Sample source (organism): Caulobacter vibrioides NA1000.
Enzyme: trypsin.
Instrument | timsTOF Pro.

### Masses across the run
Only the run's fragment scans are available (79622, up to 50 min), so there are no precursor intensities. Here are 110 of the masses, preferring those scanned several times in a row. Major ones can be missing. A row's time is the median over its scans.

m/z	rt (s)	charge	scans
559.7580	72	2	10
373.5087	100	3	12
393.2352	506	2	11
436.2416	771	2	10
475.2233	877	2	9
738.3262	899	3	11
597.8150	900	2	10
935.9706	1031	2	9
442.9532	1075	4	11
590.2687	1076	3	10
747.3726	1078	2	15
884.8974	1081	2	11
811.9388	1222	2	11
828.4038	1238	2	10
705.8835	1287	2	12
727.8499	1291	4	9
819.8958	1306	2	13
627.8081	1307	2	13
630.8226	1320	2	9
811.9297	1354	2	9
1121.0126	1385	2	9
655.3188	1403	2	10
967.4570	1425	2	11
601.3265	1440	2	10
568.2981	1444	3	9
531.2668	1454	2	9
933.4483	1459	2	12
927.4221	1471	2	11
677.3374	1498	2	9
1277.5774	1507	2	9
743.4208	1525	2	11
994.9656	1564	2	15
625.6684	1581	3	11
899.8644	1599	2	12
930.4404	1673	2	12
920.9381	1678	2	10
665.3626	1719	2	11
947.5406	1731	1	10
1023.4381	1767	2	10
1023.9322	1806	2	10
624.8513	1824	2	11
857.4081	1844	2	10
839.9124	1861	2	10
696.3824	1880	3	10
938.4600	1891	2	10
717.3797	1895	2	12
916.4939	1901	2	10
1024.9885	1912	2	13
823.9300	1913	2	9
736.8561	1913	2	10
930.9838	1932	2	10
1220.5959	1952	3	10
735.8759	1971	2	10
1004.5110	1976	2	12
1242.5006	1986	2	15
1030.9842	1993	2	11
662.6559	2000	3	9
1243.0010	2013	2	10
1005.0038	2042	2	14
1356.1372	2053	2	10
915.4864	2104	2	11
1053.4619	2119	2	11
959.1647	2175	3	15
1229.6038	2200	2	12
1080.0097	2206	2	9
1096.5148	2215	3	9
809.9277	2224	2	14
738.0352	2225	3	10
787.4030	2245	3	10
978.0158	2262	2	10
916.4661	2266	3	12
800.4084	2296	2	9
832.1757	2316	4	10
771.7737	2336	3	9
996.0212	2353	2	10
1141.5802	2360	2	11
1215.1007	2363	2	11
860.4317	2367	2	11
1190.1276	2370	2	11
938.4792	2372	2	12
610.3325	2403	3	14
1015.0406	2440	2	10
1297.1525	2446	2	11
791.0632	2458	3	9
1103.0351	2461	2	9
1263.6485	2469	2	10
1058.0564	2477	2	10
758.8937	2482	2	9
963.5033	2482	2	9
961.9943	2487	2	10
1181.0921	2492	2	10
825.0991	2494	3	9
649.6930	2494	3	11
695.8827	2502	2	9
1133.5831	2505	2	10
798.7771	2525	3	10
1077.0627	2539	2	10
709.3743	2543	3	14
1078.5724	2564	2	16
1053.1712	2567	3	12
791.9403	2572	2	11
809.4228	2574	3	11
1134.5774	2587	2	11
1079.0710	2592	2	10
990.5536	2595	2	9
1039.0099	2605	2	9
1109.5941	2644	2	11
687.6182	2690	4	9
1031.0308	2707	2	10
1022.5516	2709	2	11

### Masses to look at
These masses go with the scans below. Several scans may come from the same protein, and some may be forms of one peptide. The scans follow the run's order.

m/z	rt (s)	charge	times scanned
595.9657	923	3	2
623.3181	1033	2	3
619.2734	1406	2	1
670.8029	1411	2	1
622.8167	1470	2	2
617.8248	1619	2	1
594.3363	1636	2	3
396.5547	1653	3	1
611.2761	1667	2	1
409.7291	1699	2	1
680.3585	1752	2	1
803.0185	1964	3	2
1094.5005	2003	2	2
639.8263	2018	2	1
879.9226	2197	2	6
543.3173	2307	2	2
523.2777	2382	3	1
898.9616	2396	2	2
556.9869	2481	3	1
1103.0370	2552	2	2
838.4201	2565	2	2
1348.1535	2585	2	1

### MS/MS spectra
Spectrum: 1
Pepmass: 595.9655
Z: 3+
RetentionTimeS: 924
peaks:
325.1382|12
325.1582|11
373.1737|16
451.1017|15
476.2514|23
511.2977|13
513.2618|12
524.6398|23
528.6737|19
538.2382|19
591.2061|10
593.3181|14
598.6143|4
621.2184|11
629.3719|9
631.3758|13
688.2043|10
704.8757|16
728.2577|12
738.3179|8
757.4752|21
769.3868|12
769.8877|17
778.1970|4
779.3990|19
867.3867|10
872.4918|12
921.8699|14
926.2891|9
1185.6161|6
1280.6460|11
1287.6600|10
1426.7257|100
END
Peaks accounted for: y5 629.3719, y6 757.4752, y7 872.4918, y10 1185.6161, y10++ 593.3181, y13 1426.7257, y4-NH3 511.2977, y14-H2O++ 769.3868, y14-NH3++ 769.8877, internal EDK 373.1737
Putative IDs: {"MVEPGSPSEDKTQKPR": "strong"}

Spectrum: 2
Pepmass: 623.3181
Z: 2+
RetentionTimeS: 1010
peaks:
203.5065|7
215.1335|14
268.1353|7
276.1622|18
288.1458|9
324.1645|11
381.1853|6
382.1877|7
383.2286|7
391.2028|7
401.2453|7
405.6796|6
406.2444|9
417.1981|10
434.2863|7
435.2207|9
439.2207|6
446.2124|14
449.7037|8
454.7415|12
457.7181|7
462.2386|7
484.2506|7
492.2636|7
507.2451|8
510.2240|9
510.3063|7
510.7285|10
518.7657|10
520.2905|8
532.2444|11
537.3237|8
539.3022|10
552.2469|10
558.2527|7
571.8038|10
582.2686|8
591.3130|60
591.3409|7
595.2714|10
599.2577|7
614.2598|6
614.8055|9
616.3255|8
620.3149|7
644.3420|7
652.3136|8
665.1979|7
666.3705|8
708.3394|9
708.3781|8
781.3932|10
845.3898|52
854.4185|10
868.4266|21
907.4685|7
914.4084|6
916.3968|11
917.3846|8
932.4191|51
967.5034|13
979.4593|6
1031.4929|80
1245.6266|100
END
Peaks accounted for: y2 276.1622, y4 552.2469, y6 708.3394, y7 845.3898, y8 932.4191, y9 1031.4929, b4 401.2453, y7-CH4SO 781.3932, y8-CH4SO 868.4266, y8-H2O 914.4084, y8-H2O++ 457.7181, y9-H2O++ 507.2451, b4-H2O 383.2286, b5-H2O 520.2905, precursor-CH4SO++ 591.3130, precursor-NH3++ 614.8055, precursor 1245.6266, internal VSH 324.1645, internal VSHG 381.1853
Putative IDs: {"TLVSHGVM(ox)ETR": "very strong"}

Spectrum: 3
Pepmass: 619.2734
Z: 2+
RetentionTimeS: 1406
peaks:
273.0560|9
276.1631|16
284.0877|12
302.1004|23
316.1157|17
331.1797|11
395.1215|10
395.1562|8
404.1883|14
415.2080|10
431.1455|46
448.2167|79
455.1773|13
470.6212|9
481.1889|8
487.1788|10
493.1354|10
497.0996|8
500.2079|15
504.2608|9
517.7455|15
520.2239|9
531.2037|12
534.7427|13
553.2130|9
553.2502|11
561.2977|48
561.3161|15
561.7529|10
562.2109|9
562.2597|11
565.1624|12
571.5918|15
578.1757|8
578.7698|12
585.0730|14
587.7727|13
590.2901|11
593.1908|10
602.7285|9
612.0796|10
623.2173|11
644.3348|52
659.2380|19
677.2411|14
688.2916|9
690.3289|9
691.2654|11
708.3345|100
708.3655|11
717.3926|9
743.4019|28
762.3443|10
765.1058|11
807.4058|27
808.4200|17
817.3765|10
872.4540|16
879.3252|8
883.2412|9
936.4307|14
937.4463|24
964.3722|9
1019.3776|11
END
Peaks accounted for: y2 276.1631, y4 448.2167, y5 561.2977, y6 708.3345, y7 807.4058, y8 936.4307, y10++ 561.7529, b3 302.1004, b4 431.1455, b6 677.2411, y6-CH4SO 644.3348, y6-H2O 690.3289, y7-CH4SO 743.4019, y10-NH3++ 553.2502, b3-H2O 284.0877, b6-H2O 659.2380, internal GEE 316.1157, y10++ iso1 562.2597
Putative IDs: {"DGEEVM(ox)LGDTR": "very strong"}

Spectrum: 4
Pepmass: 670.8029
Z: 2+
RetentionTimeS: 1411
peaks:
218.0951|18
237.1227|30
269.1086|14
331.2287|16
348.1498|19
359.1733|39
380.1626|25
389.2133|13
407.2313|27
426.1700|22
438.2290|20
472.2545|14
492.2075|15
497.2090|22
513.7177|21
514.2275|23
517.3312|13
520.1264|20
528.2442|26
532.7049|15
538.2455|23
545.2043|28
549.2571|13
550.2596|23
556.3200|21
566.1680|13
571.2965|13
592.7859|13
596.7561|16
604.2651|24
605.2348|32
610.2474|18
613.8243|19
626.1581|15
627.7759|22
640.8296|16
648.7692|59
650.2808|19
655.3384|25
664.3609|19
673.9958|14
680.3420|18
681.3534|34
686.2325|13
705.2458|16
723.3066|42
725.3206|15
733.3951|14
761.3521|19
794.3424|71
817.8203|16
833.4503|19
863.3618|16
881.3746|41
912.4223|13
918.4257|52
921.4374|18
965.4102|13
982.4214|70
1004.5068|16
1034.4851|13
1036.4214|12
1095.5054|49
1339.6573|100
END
Peaks accounted for: y6 723.3066, y7 794.3424, y8 881.3746, y9 982.4214, y10 1095.5054, b3 359.1733, y8-H2O 863.3618, y9-CH4SO 918.4257, a2 218.0951
Putative IDs: {"NMLTSAQM(ox)ASDR": "strong"}

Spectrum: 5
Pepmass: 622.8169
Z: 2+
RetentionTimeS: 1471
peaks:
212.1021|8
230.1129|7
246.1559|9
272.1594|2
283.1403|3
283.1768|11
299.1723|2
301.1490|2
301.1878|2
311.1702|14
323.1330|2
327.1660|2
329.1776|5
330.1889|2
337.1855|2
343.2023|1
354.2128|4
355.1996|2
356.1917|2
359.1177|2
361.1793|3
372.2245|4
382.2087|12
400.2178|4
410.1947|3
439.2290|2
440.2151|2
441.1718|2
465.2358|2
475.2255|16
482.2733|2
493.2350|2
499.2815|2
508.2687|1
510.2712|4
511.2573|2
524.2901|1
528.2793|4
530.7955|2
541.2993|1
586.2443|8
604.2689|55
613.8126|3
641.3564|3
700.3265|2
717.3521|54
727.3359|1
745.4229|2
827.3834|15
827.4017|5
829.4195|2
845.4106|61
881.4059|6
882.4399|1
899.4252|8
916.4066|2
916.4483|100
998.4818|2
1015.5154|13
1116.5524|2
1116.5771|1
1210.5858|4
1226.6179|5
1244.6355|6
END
Peaks accounted for: y2 246.1559, y3 361.1793, y4 475.2255, y5 604.2689, y6 717.3521, y7 845.4106, y8 916.4483, y9 1015.5154, y9++ 508.2687, y10 1116.5524, b3 230.1129, b4 329.1776, b5 400.2178, b6 528.2793, b7 641.3564, y6-NH3 700.3265, y7-H2O 827.4017, y8-NH3 899.4252, y9-NH3 998.4818, b3-H2O 212.1021, b4-H2O 311.1702, b5-H2O 382.2087, b6-H2O 510.2712, b6-NH3 511.2573, a4 301.1878, a5 372.2245, precursor-H2O++ 613.8126, internal ATV 272.1594, internal VAQ 299.1723, internal END 359.1177
Putative IDs: {"GATVAQIENDAR": "very strong"}

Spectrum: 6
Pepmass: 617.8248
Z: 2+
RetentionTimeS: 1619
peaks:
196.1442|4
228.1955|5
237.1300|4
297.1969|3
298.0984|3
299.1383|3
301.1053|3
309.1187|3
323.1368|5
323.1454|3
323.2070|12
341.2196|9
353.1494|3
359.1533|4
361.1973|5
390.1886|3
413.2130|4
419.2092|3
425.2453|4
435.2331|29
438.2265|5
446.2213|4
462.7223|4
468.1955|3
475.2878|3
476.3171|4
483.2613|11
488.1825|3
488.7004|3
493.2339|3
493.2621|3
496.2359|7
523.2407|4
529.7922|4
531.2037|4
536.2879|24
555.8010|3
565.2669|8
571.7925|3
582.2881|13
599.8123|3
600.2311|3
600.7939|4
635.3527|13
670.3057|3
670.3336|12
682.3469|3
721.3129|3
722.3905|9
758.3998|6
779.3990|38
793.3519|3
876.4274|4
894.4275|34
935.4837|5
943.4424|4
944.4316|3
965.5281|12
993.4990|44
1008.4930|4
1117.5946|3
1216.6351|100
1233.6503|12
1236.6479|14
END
Peaks accounted for: y3 435.2331, y4 536.2879, y5 635.3527, y6 722.3905, y7 779.3990, y8 894.4275, y9 993.4990, b3 341.2196, y8-H2O 876.4274, b3-H2O 323.2070, b4-H2O 438.2265, b5-NH3 496.2359, b6-H2O 582.2881, b7-NH3 682.3469, internal VDGS 359.1533
Putative IDs: {"QIVDGSVTPYR": "very strong"}

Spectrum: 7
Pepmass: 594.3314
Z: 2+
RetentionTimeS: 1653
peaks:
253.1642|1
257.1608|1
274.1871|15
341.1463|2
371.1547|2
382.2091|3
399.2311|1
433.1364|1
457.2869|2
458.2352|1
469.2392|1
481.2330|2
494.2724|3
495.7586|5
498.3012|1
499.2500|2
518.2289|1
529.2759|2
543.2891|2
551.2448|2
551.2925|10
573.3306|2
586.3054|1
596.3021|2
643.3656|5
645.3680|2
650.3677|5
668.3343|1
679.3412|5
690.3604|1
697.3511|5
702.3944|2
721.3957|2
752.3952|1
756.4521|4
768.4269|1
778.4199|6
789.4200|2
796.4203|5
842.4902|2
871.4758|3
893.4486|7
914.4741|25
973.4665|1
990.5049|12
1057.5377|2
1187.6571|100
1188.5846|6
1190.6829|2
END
Peaks accounted for: y2 274.1871, y5 543.2891, y6 690.3604, y7 789.4200, b3 399.2311, b4 498.3012, b5 645.3680, b6 702.3944, b8 914.4741, y2-NH3 257.1608, y4-NH3 469.2392, y9-NH3 1057.5377, y9-NH3++ 529.2759, b2-NH3 253.1642, b3-NH3 382.2091, precursor 1187.6571
Putative IDs: {"LREVFGPDVR": "very strong"}

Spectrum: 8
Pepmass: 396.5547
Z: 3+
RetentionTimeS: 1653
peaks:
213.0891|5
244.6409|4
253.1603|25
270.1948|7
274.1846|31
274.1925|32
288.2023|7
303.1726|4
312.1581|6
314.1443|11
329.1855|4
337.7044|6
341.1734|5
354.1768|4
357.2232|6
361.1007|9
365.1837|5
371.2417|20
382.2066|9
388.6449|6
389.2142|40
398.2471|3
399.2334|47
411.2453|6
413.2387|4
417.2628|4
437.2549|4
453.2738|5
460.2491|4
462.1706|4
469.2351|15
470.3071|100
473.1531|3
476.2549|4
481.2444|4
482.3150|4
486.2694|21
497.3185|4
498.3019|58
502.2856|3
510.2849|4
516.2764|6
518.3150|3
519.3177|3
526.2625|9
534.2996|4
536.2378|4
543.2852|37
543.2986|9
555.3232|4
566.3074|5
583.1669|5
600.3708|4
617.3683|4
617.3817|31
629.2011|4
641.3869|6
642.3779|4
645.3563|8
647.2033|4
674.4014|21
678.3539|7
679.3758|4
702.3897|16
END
The same neutral mass as scan 7, in a different charge state and at about the same time. Recurring here: scan 7's b3, b4, b6, y2 and y5.
Peaks accounted for: y2 274.1846, y3 389.2142, y4 486.2694, y5 543.2852, b2 270.1948, b3 399.2334, b4 498.3019, b6 702.3897, y4-NH3 469.2351, y5-NH3 526.2625, b3-NH3 382.2066, a3 371.2417, a4 470.3071
Putative IDs: {"LREVFGPDVR": "very strong"}

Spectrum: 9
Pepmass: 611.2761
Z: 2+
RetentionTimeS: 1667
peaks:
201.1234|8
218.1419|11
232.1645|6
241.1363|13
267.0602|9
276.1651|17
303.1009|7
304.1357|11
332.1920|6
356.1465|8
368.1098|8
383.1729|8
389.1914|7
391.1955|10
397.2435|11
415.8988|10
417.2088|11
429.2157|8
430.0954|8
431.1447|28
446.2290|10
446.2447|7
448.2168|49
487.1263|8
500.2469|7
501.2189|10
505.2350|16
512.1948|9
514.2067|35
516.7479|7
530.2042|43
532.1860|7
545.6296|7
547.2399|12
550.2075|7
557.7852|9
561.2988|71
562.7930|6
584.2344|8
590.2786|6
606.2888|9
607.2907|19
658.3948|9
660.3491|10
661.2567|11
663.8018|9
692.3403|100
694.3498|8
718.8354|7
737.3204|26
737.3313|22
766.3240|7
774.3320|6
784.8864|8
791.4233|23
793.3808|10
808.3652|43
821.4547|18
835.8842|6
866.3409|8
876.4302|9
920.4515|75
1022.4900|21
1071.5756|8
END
Against scan 3, this peptide measures about 15.99 Da lighter. The peaks in common include that scan's b4, y2, y4 and y5. Shifted by that mass: scan 3's b6 to 661.2567, y6 to 692.3403, y7 to 791.4233, y8 to 920.4515.
Peaks accounted for: y2 276.1651, y3 391.1955, y4 448.2168, y5 561.2988, y6 692.3403, y7 791.4233, y8 920.4515, b4 431.1447, b5 530.2042, b6 661.2567, b7 774.3320, b5-H2O 512.1948
Putative IDs: {"DGEEVMLGDTR": "very strong"}

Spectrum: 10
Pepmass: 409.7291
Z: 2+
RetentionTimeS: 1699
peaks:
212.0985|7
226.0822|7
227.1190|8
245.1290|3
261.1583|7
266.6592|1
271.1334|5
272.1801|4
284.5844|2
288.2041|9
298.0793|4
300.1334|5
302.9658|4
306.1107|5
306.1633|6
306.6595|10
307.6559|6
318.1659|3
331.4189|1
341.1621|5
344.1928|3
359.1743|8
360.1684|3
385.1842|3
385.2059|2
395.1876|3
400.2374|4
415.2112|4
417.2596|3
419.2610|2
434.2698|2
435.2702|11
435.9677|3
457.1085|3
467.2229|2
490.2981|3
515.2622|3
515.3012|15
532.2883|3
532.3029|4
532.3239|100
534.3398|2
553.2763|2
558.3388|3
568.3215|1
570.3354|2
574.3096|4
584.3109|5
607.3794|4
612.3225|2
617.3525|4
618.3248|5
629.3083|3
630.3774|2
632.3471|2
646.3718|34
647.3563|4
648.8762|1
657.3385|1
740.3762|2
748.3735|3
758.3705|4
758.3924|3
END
Peaks accounted for: y2 288.2041, y3 435.2702, y4 532.3239, y5 646.3718, y3-H2O 417.2596, y4-NH3 515.3012, internal PF 245.1290, internal FL 261.1583, internal NPF 359.1743
Putative IDs: {"ATNPFLR": "strong"}

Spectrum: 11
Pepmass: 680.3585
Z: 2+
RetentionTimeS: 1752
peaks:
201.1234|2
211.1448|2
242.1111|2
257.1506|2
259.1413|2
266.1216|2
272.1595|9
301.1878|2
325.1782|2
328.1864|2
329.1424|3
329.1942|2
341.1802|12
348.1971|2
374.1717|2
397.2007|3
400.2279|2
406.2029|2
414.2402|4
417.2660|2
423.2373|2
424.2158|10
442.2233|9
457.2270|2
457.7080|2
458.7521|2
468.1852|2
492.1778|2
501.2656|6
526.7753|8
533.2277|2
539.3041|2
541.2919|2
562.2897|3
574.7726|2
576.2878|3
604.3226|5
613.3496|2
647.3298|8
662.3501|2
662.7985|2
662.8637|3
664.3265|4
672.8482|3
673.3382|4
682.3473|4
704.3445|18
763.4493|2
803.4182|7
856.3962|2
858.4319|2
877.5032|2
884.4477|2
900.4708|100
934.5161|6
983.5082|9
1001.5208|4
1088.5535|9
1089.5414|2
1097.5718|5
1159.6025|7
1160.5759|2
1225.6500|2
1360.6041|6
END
Peaks accounted for: y4 576.2878, y5 647.3298, y6 704.3445, y7 803.4182, y8 900.4708, y9 1001.5208, y9++ 501.2656, y10 1088.5535, b2 201.1234, b3 272.1595, y9-H2O 983.5082, b4-H2O 341.1802
Putative IDs: {"SIASTPVGAC(cam)LQR": "very strong"}

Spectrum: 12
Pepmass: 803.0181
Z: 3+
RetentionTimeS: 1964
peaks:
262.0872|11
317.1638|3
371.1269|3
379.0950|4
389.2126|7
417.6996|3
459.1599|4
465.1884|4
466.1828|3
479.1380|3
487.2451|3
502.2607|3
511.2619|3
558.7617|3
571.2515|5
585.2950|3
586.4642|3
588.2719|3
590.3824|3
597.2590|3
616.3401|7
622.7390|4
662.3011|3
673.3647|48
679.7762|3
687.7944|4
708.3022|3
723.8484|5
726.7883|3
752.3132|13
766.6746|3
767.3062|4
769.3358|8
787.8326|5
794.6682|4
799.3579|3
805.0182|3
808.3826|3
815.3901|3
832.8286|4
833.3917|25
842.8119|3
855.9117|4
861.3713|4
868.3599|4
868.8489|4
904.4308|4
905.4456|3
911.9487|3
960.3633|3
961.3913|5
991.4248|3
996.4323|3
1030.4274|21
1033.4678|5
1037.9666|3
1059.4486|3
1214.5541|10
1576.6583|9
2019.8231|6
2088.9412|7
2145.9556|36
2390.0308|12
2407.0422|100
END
Peaks accounted for: y3 389.2126, y5 616.3401, y6 673.3647, y7 833.3917, y8 904.4308, y9 1033.4678, y10++ 597.2590, y15++ 855.9117, y18 2088.9412, y19 2145.9556, y20+++ 769.3358, b2 262.0872, b4 479.1380, b8++ 466.1828, b9 1030.4274, b11 1214.5541, b12++ 687.7944, b13++ 752.3132, b14++ 787.8326, b19++ 1059.4486, y7-H2O 815.3901, precursor 2407.0422
Putative IDs: {"TC(cam)GC(cam)AFHPVLAC(cam)EAC(cam)GQVVDR": "very strong"}

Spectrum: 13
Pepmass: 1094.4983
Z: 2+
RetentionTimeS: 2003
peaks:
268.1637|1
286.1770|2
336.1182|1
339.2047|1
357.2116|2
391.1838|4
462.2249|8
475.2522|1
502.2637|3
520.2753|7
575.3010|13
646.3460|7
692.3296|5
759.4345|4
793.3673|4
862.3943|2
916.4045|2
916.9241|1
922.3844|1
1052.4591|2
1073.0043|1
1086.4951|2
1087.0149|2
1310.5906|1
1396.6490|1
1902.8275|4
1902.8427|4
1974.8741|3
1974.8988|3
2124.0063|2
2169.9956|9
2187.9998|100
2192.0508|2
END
Peaks accounted for: y3 391.1838, y4 462.2249, y5 575.3010, y6 646.3460, y7 759.4345, y17++ 916.4045, y18 1902.8275, b3 286.1770, b4 357.2116, b5 520.2753, b7 692.3296, b8 793.3673, b11 1052.4591, b3-H2O 268.1637, b4-H2O 339.2047, b5-H2O 502.2637, b9-H2O 862.3943, precursor 2187.9998, internal YGD 336.1182
Putative IDs: {"LTAAYGDTSGDTEM(ox)LAIADEK": "very strong"}

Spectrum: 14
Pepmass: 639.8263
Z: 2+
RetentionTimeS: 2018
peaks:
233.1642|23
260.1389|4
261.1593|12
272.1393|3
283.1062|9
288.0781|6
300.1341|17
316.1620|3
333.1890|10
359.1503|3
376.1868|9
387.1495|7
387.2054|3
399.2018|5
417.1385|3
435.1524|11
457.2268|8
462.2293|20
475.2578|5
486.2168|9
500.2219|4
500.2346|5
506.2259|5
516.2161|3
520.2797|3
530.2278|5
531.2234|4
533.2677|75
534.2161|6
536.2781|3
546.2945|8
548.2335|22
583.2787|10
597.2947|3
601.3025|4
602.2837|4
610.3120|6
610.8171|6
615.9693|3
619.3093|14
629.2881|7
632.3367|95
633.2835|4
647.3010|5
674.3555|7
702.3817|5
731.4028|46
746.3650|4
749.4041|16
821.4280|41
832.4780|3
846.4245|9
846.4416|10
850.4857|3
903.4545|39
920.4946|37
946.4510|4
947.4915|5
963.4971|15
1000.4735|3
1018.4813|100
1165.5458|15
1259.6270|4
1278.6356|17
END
Peaks accounted for: y3 333.1890, y4 462.2293, y5 533.2677, y6 632.3367, y7 731.4028, y8 846.4245, y9 903.4545, y10 1018.4813, y11 1165.5458, y11++ 583.2787, b2 261.1593, b3 376.1868, b5 548.2335, b6 647.3010, b7 746.3650, b9 946.4510, y3-NH3 316.1620, y10-H2O 1000.4735, b5-H2O 530.2278, b6-H2O 629.2881, a2 233.1642, a6 619.3093, precursor 1278.6356, internal DGDV 387.1495, internal FDGD 435.1524
Putative IDs: {"LFDGDVVAEASR": "strong"}

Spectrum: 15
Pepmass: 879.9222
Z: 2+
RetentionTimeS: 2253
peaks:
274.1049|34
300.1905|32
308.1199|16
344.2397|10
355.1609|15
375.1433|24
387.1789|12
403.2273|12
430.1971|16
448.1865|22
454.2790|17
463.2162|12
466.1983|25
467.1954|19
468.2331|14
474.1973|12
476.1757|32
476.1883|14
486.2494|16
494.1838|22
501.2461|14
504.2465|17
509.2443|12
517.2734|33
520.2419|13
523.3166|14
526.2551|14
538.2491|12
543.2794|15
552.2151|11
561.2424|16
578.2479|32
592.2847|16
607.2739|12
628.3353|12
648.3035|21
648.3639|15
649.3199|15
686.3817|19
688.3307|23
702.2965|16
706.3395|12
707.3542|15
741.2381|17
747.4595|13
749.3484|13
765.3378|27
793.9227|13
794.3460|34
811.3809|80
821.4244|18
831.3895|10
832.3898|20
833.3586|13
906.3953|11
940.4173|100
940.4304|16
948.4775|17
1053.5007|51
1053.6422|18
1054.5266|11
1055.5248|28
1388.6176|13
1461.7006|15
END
Peaks accounted for: y4 403.2273, y5 517.2734, y6 648.3035, y7 811.3809, y8 940.4173, y9 1053.5007, y12 1388.6176, b3 300.1905, b5 486.2494, b6 543.2794, b7 706.3395, b9 948.4775, y7-NH3 794.3460, y14-NH3++ 765.3378, b7-H2O 688.3307, internal SAD 274.1049, internal GYLE 463.2162
Putative IDs: {"VISADGYLEYMNAQGK": "very strong"}

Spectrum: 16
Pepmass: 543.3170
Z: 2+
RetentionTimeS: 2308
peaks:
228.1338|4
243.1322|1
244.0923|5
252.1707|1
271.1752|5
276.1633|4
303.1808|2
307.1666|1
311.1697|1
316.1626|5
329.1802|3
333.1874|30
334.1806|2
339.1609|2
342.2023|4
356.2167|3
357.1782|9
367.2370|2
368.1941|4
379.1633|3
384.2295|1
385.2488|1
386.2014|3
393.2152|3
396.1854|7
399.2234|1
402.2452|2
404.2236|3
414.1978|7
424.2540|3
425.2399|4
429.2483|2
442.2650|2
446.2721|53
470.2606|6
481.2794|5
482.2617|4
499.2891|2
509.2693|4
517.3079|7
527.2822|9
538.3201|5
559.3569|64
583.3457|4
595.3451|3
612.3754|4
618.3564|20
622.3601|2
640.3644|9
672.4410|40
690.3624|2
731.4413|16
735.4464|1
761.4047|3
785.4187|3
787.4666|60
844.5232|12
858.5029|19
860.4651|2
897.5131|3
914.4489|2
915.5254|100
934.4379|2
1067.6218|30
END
Peaks accounted for: y2 276.1633, y3 333.1874, y4 446.2721, y5 559.3569, y6 672.4410, y7 787.4666, y8 858.5029, y9 915.5254, b3 228.1338, b5 414.1978, b6 527.2822, b7 640.3644, y3-NH3 316.1626, y4-NH3 429.2483, y5-H2O++ 271.1752, y9-H2O 897.5131, b5-H2O 396.1854, b6-H2O 509.2693, b7-H2O 622.3601, b8-H2O 735.4464, a5 386.2014, a6 499.2891, a7 612.3754, internal GAD 244.0923, internal DLL 342.2023, internal LGAD 357.1782
Putative IDs: {"GLGADLLIGTR": "very strong"}

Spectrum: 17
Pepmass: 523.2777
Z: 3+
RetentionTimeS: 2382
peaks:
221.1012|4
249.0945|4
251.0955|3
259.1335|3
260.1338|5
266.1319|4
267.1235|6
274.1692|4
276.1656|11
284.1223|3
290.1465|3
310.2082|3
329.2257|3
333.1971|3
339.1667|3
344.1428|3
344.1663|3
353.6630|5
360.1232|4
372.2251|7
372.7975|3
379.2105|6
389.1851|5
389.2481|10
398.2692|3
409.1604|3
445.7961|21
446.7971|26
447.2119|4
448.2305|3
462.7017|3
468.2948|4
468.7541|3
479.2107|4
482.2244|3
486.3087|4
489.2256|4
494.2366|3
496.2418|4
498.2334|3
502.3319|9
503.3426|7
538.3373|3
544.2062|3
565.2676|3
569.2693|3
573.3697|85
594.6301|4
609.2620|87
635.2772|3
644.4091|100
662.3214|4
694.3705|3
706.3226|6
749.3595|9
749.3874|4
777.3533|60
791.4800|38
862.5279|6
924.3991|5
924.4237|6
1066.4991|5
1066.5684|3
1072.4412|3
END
Peaks accounted for: y2 276.1656, y3 389.2481, y4 502.3319, y5 573.3697, y6 644.4091, y7 791.4800, y8 862.5279, b3 379.2105, b4 494.2366, b5 609.2620, b6 706.3226, b6++ 353.6630, b7 777.3533, b7++ 389.1851, b8 924.4237, b9++ 498.2334, b10 1066.4991, y3-NH3 372.2251, b2-NH3 249.0945, b9-H2O++ 489.2256, a7 749.3595, internal DPA 284.1223, internal LDD 344.1428
Putative IDs: {"HQLDDPAFAALLTR": "very strong"}

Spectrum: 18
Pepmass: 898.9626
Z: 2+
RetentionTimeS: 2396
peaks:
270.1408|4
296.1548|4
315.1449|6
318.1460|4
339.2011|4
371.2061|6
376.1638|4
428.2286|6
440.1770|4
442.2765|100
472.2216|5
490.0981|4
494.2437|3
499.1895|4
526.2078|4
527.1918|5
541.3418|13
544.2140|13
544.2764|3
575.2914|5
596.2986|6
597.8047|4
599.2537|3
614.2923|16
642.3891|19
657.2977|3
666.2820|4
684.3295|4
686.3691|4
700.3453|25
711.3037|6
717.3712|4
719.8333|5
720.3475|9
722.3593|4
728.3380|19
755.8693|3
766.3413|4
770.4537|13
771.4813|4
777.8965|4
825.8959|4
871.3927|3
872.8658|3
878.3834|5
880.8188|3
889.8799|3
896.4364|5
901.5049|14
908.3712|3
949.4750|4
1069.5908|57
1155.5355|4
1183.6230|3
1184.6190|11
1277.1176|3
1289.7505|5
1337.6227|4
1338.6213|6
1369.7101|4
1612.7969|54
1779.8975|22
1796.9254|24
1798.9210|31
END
Peaks accounted for: y4 442.2765, y5 541.3418, y6 642.3891, y7 770.4537, y8 901.5049, y10 1069.5908, y11 1183.6230, y13 1369.7101, y15 1612.7969, b3 371.2061, b4 428.2286, b6 614.2923, b7 728.3380, b9 896.4364, b11 1155.5355, b7-NH3 711.3037, b13-H2O 1337.6227, b13-NH3 1338.6213, a7 700.3453, precursor 1796.9254, internal IWGD 472.2216
Putative IDs: {"AIWGDANPAMQTVPGLR": "very strong"}

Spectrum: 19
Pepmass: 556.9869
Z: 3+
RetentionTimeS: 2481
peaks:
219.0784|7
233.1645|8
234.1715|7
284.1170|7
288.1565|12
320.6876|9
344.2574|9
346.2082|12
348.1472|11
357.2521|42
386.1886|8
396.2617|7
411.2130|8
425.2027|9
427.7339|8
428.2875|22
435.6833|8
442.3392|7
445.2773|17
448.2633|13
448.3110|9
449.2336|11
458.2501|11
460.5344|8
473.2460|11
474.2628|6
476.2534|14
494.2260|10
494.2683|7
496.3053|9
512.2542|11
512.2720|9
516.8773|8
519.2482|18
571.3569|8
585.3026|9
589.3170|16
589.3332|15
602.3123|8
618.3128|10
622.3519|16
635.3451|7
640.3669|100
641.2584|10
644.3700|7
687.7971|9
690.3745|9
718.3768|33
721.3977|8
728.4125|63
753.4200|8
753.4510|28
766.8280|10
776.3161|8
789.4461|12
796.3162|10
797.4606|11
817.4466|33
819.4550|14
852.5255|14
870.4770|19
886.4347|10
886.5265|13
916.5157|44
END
Peaks accounted for: y3 357.2521, y4 428.2875, y6 640.3669, y6++ 320.6876, y7 753.4510, y8 852.5255, b4 476.2534, b5 589.3332, b6 718.3768, b7 817.4466, b8 916.5157, y6-H2O 622.3519, b14-NH3++ 753.4200, internal EFIE 519.2482
Putative IDs: {"KAEFIEVVLPDAPLK": "strong"}

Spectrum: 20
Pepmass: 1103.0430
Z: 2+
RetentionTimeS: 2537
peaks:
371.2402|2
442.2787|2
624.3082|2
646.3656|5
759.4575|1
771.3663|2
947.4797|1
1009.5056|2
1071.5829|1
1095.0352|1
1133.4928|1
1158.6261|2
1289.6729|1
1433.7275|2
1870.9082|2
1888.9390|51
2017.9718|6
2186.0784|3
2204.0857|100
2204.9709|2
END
Peaks accounted for: no assignments
Putative IDs: unidentified
Seems to contain ions of: SVEPPNFGSMSPTNIGFAPVR, charge 2, m/z 1102.55; its peaks: y3 371.2402, y4 442.2787, y6 646.3656, b7 771.3663, b11 1133.4928, y11 1158.6261, y12 1289.6729, y14 1433.7275, y18 1888.9390, y19 2017.9718

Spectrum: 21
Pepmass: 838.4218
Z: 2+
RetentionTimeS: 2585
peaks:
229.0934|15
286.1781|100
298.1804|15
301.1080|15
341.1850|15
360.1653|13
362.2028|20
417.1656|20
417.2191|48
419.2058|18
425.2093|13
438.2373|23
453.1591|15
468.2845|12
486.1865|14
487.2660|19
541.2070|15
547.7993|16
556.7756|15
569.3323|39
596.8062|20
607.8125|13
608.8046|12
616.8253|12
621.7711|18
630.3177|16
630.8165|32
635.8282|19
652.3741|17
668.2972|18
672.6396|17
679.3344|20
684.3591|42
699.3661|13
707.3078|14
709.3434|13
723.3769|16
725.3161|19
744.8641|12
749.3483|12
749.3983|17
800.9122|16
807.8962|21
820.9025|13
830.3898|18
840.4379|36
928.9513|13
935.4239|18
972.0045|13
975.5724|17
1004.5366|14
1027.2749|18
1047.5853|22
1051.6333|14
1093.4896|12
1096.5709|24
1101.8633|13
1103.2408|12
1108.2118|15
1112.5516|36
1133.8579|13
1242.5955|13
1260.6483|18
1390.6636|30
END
Peaks accounted for: y3 286.1781, y4 417.2191, b3 298.1804, b6 569.3323, b7 684.3591, b11 1112.5516, b11++ 556.7756, b12++ 630.3177, b13 1390.6636, b15++ 800.9122, b5-H2O 438.2373, b12-NH3 1242.5955
Putative IDs: {"SPLSALDKNDAFMPLG": "strong"}

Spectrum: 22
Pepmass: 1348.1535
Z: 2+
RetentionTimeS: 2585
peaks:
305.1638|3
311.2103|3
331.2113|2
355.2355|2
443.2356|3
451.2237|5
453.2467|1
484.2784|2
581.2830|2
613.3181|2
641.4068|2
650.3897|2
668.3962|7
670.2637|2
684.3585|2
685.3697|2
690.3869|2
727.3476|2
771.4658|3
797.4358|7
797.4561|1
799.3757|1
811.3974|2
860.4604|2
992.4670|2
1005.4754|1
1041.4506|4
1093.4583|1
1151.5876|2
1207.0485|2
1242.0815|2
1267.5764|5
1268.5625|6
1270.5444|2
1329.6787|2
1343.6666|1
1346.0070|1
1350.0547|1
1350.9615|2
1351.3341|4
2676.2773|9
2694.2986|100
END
Peaks accounted for: no assignments
Putative IDs: none found

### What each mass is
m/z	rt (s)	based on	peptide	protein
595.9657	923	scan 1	MVEPGSPSEDKTQKPR	cenK
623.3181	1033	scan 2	TLVSHGVM(ox)ETR	MarR-family transcriptional regulator (A0A0H3C601)
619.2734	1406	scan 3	DGEEVM(ox)LGDTR	gloB
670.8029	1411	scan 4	NMLTSAQM(ox)ASDR	cenK
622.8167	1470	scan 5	GATVAQIENDAR	cicA
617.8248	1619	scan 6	QIVDGSVTPYR	histidine kinase (A0A0H3CB45)
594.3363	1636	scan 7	LREVFGPDVR	cicA
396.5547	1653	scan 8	LREVFGPDVR	cicA
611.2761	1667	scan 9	DGEEVMLGDTR	gloB
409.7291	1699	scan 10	ATNPFLR	gloB
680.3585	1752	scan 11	SIASTPVGAC(cam)LQR	Beta-xylanase (A0A0H3CBI1)
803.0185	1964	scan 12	TC(cam)GC(cam)AFHPVLAC(cam)EAC(cam)GQVVDR	MarR-family transcriptional regulator (A0A0H3C601)
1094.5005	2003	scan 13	LTAAYGDTSGDTEM(ox)LAIADEK	cicA
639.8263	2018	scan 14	LFDGDVVAEASR	Protein ydhR (A0A0H3C7Q3)
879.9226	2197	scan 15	VISADGYLEYMNAQGK	histidine kinase (A0A0H3CB45)
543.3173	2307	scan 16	GLGADLLIGTR	cicA
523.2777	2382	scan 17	HQLDDPAFAALLTR	Beta-xylanase (A0A0H3CBI1)
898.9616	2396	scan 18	AIWGDANPAMQTVPGLR	Protein ydhR (A0A0H3C7Q3)
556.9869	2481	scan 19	KAEFIEVVLPDAPLK	cenK
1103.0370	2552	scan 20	unlabelled	-
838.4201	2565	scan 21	SPLSALDKNDAFMPLG	histidine kinase (A0A0H3CB45)
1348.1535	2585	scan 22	unlabelled	-

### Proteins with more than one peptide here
- Scans 1, 4 and 19: 3 peptides of histidine kinase (cenK, A0A0H3C509). These scans cover residues 1-16, 156-170 and 277-288 of its 501 residues.
- Scans 2 and 12: 2 peptides of MarR-family transcriptional regulator (CCNA_00939, A0A0H3C601). These scans cover residues 60-70 and 119-139 of its 167 residues.
- Scans 3, 9 and 10: 2 peptides of Hydroxyacylglutathione hydrolase (gloB, A0A0H3C4Z8). These scans cover residues 94-104 and 216-222 of its 249 residues.
- Scans 5, 7, 8, 13 and 16: 4 peptides of Protein CicA (cicA, B8GX15). These scans cover residues 88-99, 145-155 and 182-212 of its 222 residues.
- Scans 6, 15 and 21: 3 peptides of histidine kinase (CCNA_02637, A0A0H3CB45). These scans cover residues 31-46, 202-212 and 323-338 of its 338 residues.
- Scans 11 and 17: 2 peptides of Beta-xylanase (CCNA_03137, A0A0H3CBI1). These scans cover residues 35-61 of its 352 residues.
- Scans 14 and 18: 2 peptides of Protein ydhR (CCNA_01912, A0A0H3C7Q3). These scans cover residues 22-38 and 86-97 of its 106 residues.